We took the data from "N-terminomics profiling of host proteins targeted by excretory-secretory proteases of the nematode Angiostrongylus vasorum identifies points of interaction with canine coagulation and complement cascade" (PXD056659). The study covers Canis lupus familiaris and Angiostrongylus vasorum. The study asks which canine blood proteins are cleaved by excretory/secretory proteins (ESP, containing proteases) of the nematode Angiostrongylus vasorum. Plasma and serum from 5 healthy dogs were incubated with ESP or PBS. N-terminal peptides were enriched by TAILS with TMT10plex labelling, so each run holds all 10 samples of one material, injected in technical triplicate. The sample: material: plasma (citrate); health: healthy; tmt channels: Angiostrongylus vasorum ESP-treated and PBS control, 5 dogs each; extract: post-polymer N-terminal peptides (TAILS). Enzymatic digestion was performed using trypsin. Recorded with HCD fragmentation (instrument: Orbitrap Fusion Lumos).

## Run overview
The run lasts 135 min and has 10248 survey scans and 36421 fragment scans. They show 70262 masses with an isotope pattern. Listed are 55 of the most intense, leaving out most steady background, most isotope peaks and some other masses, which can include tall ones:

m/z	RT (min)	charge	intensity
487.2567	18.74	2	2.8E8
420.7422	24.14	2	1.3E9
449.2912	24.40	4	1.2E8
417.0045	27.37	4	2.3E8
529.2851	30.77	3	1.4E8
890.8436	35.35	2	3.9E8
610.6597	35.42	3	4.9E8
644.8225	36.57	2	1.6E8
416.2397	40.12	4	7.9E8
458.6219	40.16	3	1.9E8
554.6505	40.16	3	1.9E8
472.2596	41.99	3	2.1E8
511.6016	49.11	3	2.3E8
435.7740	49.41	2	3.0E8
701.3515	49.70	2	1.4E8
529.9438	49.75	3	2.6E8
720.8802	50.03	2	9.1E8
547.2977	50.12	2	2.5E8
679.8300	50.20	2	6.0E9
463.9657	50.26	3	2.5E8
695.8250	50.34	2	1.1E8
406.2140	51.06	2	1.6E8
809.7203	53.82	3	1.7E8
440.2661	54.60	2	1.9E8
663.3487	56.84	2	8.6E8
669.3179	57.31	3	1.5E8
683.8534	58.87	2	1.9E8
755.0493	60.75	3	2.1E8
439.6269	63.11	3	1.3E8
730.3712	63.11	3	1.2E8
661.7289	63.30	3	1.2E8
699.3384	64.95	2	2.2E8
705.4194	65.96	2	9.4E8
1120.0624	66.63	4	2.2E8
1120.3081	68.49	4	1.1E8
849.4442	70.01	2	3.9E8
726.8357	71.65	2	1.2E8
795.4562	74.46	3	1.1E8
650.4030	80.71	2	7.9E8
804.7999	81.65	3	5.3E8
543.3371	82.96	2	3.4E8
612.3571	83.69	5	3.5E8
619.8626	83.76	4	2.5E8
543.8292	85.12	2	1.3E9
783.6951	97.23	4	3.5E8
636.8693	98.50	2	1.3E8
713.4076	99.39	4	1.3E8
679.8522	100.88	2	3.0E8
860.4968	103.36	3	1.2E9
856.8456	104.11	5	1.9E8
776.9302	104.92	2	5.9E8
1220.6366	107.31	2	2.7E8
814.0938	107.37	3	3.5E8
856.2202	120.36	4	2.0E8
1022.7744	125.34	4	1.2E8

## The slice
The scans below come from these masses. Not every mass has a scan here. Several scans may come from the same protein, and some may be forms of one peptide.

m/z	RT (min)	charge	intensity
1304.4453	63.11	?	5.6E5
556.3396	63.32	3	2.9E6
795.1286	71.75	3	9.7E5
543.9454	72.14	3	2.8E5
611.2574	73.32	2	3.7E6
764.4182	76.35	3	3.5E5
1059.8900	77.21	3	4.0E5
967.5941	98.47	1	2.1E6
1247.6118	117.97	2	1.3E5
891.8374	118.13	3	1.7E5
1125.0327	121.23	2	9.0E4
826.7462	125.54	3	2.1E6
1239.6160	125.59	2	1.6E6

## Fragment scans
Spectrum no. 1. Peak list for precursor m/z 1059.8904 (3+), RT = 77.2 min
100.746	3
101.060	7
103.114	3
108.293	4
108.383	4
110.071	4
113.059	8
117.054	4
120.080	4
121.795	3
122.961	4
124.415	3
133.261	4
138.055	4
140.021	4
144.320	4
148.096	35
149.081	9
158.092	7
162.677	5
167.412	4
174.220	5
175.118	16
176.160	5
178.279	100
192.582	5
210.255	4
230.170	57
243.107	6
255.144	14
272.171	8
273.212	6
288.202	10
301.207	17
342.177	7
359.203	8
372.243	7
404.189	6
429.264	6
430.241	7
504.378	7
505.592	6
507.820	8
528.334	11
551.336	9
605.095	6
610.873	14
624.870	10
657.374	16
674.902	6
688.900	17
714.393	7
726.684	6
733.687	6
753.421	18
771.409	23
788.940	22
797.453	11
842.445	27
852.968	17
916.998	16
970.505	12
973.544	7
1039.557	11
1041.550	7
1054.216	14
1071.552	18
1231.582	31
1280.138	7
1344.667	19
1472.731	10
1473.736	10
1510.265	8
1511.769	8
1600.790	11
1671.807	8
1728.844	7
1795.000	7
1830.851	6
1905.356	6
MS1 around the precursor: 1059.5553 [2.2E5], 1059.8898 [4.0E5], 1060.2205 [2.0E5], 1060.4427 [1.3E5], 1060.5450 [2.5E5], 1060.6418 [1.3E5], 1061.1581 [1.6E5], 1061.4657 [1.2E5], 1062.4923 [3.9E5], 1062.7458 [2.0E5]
Proposed peptides:
1) [TMT6plex]-AAGVEK[TMT6plex]SFQEAQQLC[Carbamidomethyl]TQAGGQVASPR via the M+1 peak (0.99)
From: Surfactant protein D (SFTPD, A0A8C0LX87, Canis lupus)
What each peak is: 175.118 (y1); 272.171 (y2); 359.203 (y3); 430.241 (y4); 714.393 (y7); 771.409 (y8); 842.445 (y9); 970.505 (y10); 1071.552 (y11); 1231.582 (y12); 1344.667 (y13); 1472.731 (y14); 1600.790 (y15); 1671.807 (y16); 301.207 (b1); 372.243 (b2); 429.264 (b3); 528.334 (b4); 657.374 (b5); 507.820 (b6++); 551.336 (b7++); 624.870 (b8++); 688.900 (b9++); 753.421 (b10++); 788.940 (b11++); 852.968 (b12++); 916.998 (b13++); 973.544 (b14++); 158.092 (y1-NH3); 255.144 (y2-NH3); 342.177 (y3-NH3); 273.212 (a1); 243.107 (internal-GGQ); 120.080 (Imm-F); 230.170 (intact tag); 1473.736 (y14 isotope)

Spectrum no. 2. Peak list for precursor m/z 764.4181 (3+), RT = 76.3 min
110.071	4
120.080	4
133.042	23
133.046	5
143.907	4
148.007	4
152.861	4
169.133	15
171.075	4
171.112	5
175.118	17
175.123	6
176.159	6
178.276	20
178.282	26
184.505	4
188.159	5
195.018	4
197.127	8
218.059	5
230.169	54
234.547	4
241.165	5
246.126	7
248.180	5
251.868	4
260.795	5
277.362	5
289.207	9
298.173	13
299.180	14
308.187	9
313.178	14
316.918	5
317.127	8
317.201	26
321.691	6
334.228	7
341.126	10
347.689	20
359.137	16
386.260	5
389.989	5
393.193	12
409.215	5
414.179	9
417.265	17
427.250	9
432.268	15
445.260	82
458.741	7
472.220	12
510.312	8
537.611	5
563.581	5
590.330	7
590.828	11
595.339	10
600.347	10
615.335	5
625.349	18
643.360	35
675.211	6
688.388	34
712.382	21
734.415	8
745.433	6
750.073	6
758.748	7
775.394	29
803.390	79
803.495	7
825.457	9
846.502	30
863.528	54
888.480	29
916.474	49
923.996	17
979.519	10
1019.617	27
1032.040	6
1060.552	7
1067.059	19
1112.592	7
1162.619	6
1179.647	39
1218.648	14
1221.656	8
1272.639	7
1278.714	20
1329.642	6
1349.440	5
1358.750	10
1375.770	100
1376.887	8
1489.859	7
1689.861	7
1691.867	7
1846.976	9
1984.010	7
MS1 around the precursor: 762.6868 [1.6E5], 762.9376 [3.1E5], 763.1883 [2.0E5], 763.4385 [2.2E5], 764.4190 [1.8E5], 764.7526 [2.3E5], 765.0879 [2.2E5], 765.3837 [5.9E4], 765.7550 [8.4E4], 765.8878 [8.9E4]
Proposed peptides:
1) [TMT6plex]-SQPTC[Carbamidomethyl]LPVC[Carbamidomethyl]GVPK[TMT6plex]FSR (0.99)
From: a variant or close relative of Complement C1s subcomponent (MASP1, A0A8P0SIM1, Canis lupus)
What each peak is: 175.118 (y1); 409.215 (y3); 863.528 (y5); 432.268 (y5++); 1019.617 (y7); 510.312 (y7++); 1179.647 (y8); 590.330 (y8++); 1278.714 (y9); 1375.770 (y10); 688.388 (y10++); 1846.976 (y14); 923.996 (y14++); 317.201 (b1); 445.260 (b2); 643.360 (b4); 803.390 (b5); 916.474 (b6); 1112.592 (b8); 1329.642 (b10); 846.502 (y5-NH3); 1162.619 (y8-NH3); 1358.750 (y10-NH3); 979.519 (y15-NH3++); 427.250 (b2-H2O); 625.349 (b4-H2O); 289.207 (a1); 417.265 (a2); 775.394 (a5); 888.480 (a6); 169.133 (internal-PV-CO); 197.127 (internal-PV); 218.059 (internal-C[Carbamidomethyl]G); 317.127 (internal-VC[Carbamidomethyl]G); 341.126 (internal-PTC[Carbamidomethyl]-H2O); 359.137 (internal-PTC[Carbamidomethyl]); 414.179 (internal-PVC[Carbamidomethyl]G); 472.220 (internal-PTC[Carbamidomethyl]L); 120.080 (Imm-F); 133.042 (Imm-C(cam)); 230.169 (intact tag)

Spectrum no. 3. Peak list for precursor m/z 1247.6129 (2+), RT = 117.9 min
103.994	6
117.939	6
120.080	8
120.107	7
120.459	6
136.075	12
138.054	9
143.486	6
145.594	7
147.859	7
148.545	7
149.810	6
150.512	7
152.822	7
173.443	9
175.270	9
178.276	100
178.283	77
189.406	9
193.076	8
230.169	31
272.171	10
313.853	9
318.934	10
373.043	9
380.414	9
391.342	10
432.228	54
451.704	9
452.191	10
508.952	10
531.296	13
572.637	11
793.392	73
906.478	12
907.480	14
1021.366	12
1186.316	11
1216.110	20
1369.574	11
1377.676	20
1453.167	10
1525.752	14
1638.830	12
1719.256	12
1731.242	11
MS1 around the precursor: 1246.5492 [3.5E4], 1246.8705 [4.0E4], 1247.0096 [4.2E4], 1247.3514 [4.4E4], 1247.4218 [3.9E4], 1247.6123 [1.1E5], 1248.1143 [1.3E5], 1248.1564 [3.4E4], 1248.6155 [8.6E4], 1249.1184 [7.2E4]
Proposed peptides:
1) [TMT6plex]-SDVFDIFPGTYQTVEM[Oxidation]FPR (0.65)
2) [TMT6plex]-SDVFDIFP[Oxidation]GTYQTVEMFPR (0.10)
Positional isomers that this scan does not fully resolve.
From: Ceruloplasmin (CP, A0A8C0S5L9, Canis lupus), if the peptide is right
What each peak is, taking the likeliest candidate: 272.171 (y2); 432.228 (b2); 531.296 (b3); 793.392 (b5); 906.478 (b6); 1377.676 (y12-CH4SO); 120.080 (Imm-F); 136.075 (Imm-Y); 230.169 (intact tag)

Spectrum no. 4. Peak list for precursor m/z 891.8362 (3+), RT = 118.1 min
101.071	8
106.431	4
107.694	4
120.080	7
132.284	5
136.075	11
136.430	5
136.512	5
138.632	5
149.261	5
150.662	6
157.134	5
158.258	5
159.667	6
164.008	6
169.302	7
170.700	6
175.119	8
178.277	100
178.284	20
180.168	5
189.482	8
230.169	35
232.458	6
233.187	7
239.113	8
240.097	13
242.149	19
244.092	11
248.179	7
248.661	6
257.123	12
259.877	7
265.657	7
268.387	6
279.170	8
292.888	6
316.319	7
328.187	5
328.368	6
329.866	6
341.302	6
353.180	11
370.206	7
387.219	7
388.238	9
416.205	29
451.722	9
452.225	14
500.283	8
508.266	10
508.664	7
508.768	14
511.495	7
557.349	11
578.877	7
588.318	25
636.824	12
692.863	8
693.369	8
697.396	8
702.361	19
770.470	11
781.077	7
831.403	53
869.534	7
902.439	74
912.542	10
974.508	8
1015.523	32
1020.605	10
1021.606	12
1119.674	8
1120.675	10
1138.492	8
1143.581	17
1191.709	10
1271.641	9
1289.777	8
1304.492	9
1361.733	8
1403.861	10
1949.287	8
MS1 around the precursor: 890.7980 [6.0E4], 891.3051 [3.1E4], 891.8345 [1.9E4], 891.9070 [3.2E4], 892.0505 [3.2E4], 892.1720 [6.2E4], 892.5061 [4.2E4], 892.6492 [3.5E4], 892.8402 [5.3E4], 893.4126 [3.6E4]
Proposed peptides:
1) [TMT6plex]-SAAENEALQQLVAVQNK[TMT6plex]AAFL (0.99)
From: Surfactant protein D (SFTPD, A0A8C0LX87, Canis lupus)
What each peak is: 279.170 (y2); 1020.605 (y7); 1119.674 (y8); 1289.777 (y10); 388.238 (b2); 588.318 (b4); 702.361 (b5); 831.403 (b6); 902.439 (b7); 1015.523 (b8); 1143.581 (b9); 1271.641 (b10); 370.206 (internal-LQQ); 101.071 (Imm-Q); 120.080 (Imm-F); 230.169 (intact tag); 1021.606 (y7 isotope); 1120.675 (y8 isotope)

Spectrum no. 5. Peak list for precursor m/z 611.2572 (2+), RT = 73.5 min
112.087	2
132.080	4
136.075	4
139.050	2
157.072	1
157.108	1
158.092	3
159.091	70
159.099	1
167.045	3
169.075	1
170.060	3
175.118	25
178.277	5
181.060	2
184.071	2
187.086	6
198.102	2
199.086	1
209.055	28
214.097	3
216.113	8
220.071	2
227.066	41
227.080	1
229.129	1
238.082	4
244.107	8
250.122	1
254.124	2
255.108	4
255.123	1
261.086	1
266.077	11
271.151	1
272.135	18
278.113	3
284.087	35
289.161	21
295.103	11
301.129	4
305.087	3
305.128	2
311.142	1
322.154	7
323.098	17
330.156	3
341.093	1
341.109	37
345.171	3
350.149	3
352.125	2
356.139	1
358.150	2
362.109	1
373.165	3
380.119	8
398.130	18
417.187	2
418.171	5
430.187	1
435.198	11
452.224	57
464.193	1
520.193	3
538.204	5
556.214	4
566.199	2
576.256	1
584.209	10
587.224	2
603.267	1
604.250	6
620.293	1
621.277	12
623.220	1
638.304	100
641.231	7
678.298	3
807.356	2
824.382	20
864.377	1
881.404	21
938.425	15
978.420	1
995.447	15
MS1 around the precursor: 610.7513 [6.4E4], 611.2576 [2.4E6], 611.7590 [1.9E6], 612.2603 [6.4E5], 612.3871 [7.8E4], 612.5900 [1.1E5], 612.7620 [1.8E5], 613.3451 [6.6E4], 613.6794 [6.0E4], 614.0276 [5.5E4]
Proposed peptides:
1) [TMT6plex]-DEGDAGEGEN (0.55)
From: Tyrosine 3-monooxygenase/tryptophan 5-monooxygenase activation protein beta (A0A8C0TQ57, Canis lupus), if the peptide is right
What each peak is: none made

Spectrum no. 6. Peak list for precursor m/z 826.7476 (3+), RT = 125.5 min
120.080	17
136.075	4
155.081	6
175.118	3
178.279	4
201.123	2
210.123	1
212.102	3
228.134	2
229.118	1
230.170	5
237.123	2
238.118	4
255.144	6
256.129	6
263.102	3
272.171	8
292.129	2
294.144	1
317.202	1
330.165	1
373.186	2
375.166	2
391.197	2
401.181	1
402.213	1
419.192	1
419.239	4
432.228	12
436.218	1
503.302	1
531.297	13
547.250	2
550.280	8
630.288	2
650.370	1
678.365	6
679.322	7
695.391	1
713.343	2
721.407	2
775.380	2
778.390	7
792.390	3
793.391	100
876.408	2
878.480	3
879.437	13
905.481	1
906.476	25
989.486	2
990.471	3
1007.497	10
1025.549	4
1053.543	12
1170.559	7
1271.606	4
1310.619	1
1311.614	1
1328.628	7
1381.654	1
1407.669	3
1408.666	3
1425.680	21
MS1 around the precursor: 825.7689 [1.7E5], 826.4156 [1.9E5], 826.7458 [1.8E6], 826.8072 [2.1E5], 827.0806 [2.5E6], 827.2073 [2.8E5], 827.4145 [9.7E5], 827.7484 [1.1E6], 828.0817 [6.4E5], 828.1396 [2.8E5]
Proposed peptides:
1) [TMT6plex]-SDVFDIFPGTYQTVEMFPR (0.99)
From: Ceruloplasmin (CP, A0A8C0S5L9, Canis lupus)
What each peak is: 175.118 (y1); 272.171 (y2); 419.239 (y3); 210.123 (y3++); 550.280 (y4); 679.322 (y5); 778.390 (y6); 879.437 (y7); 1007.497 (y8); 1170.559 (y9); 1271.606 (y10); 1328.628 (y11); 1425.680 (y12); 713.343 (y12++); 317.202 (b1); 432.228 (b2); 531.297 (b3); 678.365 (b4); 793.391 (b5); 906.476 (b6); 1053.543 (b7); 255.144 (y2-NH3); 402.213 (y3-NH3); 989.486 (y8-H2O); 990.471 (y8-NH3); 1310.619 (y11-H2O); 1407.669 (y12-H2O); 1408.666 (y12-NH3); 775.380 (b5-H2O); 503.302 (a3); 650.370 (a4); 878.480 (a6); 1025.549 (a7); 155.081 (internal-PG); 201.123 (internal-TV); 229.118 (internal-DI); 238.118 (internal-PGT-H2O); 256.129 (internal-PGT); 263.102 (internal-FD); 292.129 (internal-YQ); 330.165 (internal-TVE); 419.192 (internal-PGTY); 547.250 (internal-PGTYQ); 120.080 (Imm-F); 136.075 (Imm-Y); 230.170 (intact tag); 1311.614 (y11-H2O isotope)

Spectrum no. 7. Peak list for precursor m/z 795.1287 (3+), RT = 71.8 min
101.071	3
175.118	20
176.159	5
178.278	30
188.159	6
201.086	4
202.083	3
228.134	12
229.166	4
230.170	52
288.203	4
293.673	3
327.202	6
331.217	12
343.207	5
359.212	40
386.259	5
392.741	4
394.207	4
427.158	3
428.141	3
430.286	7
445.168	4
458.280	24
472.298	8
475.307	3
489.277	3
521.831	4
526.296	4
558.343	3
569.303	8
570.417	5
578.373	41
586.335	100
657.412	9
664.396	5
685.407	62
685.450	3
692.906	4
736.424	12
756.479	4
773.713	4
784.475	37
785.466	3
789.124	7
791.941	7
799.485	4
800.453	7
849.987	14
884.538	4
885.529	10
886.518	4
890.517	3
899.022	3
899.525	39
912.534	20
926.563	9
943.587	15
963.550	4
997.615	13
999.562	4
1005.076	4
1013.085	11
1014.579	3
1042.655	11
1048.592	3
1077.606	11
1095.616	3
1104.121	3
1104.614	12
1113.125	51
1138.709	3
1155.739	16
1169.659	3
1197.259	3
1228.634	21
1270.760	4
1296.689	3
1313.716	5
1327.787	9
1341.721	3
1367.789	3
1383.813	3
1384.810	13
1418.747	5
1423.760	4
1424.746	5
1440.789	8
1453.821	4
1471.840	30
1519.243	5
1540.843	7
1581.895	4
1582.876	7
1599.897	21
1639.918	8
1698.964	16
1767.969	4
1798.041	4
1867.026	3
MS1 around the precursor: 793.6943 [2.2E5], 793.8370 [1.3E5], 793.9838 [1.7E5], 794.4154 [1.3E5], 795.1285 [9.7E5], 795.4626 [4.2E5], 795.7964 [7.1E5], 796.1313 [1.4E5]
Proposed peptides: no reliable match

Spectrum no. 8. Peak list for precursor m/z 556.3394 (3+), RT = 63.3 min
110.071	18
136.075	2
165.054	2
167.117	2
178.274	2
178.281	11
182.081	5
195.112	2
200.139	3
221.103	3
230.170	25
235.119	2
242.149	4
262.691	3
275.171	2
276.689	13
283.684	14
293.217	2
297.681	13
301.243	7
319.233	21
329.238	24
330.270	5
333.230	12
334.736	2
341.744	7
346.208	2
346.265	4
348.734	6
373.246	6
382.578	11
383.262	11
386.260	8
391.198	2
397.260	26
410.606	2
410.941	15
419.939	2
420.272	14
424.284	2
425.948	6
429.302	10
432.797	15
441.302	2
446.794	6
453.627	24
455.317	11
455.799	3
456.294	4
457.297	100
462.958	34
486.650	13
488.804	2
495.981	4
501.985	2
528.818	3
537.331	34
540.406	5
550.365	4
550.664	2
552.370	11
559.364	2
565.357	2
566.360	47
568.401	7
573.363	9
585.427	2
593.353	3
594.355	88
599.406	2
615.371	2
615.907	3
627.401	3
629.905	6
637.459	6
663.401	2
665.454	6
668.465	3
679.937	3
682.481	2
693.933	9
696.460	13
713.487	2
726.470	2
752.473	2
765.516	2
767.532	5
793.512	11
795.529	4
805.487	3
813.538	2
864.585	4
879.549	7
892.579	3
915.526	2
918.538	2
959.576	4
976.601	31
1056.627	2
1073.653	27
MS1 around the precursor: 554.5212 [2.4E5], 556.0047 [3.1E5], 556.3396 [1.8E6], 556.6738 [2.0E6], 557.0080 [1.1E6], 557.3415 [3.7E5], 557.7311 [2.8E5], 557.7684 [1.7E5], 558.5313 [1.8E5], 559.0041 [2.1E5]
Proposed peptides: unidentified

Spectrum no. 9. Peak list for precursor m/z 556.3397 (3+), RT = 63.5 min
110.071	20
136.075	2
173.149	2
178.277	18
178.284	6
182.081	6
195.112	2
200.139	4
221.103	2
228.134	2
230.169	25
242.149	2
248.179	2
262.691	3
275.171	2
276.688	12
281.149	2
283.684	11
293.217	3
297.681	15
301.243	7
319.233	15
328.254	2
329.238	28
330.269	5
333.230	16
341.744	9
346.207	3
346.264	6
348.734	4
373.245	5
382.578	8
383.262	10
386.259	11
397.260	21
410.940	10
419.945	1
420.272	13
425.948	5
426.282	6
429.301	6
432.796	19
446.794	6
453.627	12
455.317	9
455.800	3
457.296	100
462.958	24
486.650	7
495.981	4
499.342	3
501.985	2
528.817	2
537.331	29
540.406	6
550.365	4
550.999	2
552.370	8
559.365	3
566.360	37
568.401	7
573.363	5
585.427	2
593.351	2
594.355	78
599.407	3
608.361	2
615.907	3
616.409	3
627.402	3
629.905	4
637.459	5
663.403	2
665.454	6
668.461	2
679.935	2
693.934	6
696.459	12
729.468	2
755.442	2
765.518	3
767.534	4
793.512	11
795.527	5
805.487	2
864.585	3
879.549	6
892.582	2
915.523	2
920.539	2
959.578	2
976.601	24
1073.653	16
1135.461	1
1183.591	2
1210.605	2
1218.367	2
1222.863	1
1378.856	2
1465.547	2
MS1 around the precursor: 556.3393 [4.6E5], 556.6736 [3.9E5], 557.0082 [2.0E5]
Proposed peptides: unassigned

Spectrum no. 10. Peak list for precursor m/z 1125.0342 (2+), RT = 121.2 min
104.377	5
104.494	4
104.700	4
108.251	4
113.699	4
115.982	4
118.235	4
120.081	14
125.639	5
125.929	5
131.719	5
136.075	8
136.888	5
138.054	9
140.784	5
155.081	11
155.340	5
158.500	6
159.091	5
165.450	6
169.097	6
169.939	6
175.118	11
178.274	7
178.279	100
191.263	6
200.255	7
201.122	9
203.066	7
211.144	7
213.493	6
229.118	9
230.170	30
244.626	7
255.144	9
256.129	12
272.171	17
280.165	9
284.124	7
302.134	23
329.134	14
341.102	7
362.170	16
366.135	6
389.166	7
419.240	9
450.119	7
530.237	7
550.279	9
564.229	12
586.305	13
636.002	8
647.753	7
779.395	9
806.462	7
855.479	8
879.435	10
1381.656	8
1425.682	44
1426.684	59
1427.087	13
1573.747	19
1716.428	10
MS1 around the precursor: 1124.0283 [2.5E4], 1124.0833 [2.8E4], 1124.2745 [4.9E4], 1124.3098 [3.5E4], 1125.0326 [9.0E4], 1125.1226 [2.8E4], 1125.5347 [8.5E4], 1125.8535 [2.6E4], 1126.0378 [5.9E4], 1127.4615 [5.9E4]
Against scan 6, the neutral mass is about 229.17 Da lighter. Shared peaks include that scan's y1, y2, y3, y4, y7 and y12. Shifted by that mass: that scan's b2 to 203.066, b3 to 302.134, b5 to 564.229.
Proposed peptides:
1) SDVFDIFPGTYQTVEMFPR (0.99)
From: Ceruloplasmin (CP, A0A8C0S5L9, Canis lupus)
What each peak is: 175.118 (y1); 272.171 (y2); 419.240 (y3); 550.279 (y4); 879.435 (y7); 1425.682 (y12); 203.066 (b2); 302.134 (b3); 564.229 (b5); 255.144 (y2-NH3); 284.124 (b3-H2O); 256.129 (internal-PGT); 362.170 (internal-DVF); 120.081 (Imm-F); 136.075 (Imm-Y); 1426.684 (y12 isotope)

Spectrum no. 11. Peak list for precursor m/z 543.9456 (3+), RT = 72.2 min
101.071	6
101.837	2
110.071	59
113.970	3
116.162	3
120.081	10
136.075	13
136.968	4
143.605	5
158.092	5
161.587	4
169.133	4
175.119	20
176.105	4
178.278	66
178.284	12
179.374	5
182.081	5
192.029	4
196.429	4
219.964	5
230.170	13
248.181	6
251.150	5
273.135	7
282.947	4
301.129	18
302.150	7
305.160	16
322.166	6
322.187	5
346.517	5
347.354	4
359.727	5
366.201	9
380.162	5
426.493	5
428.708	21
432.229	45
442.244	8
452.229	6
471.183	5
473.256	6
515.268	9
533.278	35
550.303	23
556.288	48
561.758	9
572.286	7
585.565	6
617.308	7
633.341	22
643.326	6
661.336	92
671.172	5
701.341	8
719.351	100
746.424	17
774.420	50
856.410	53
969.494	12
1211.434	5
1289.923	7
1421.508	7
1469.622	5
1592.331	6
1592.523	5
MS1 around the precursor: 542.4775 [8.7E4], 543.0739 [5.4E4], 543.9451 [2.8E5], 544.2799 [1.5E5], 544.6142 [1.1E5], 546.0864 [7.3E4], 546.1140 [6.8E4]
Proposed peptides:
1) [TMT6plex]-SDTQLHYSFFR (0.99)
From: Fc receptor like 2 (LOC490399, A0A8C0YZN7, Canis lupus)
What each peak is: 175.119 (y1); 322.187 (y2); 556.288 (y4); 719.351 (y5); 856.410 (y6); 428.708 (y6++); 969.494 (y7); 432.229 (b2); 533.278 (b3); 661.336 (b4); 774.420 (b5); 158.092 (y1-NH3); 305.160 (y2-NH3); 452.229 (y3-NH3); 701.341 (y5-H2O); 515.268 (b3-H2O); 643.326 (b4-H2O); 572.286 (b8-H2O++); 633.341 (a4); 746.424 (a5); 251.150 (internal-LH); 273.135 (internal-HY-CO); 301.129 (internal-HY); 101.071 (Imm-Q); 110.071 (Imm-H); 120.081 (Imm-F); 136.075 (Imm-Y); 230.170 (intact tag)

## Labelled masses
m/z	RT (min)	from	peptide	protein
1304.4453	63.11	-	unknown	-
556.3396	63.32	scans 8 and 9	unknown	-
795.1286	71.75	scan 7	unknown	-
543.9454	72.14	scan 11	[TMT6plex]-SDTQLHYSFFR	Fc receptor like 2 (A0A8C0YZN7)
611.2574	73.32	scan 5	[TMT6plex]-DEGDAGEGEN (uncertain)	Tyrosine 3-monooxygenase/tryptophan 5-monooxygenase activation protein beta (A0A8C0TQ57), if the peptide is right
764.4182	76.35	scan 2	[TMT6plex]-SQPTC[Carbamidomethyl]LPVC[Carbamidomethyl]GVPK[TMT6plex]FSR	a variant or close relative of MASP1
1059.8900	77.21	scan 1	[TMT6plex]-AAGVEK[TMT6plex]SFQEAQQLC[Carbamidomethyl]TQAGGQVASPR via the M+1 peak	SFTPD
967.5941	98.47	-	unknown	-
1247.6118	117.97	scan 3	[TMT6plex]-SDVFDIFPGTYQTVEM[Oxidation]FPR (uncertain)	Ceruloplasmin (A0A8C0S5L9), if the peptide is right
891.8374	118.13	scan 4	[TMT6plex]-SAAENEALQQLVAVQNK[TMT6plex]AAFL	SFTPD
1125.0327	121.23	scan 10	SDVFDIFPGTYQTVEMFPR	Ceruloplasmin (A0A8C0S5L9)
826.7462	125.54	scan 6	[TMT6plex]-SDVFDIFPGTYQTVEMFPR	Ceruloplasmin (A0A8C0S5L9)
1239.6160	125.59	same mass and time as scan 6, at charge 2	[TMT6plex]-SDVFDIFPGTYQTVEMFPR	Ceruloplasmin (A0A8C0S5L9)

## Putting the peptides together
- Scans 1 and 4: 2 peptides of Surfactant protein D (SFTPD, A0A8C0LX87, Canis lupus). These scans cover residues 267-313 of its 375 residues.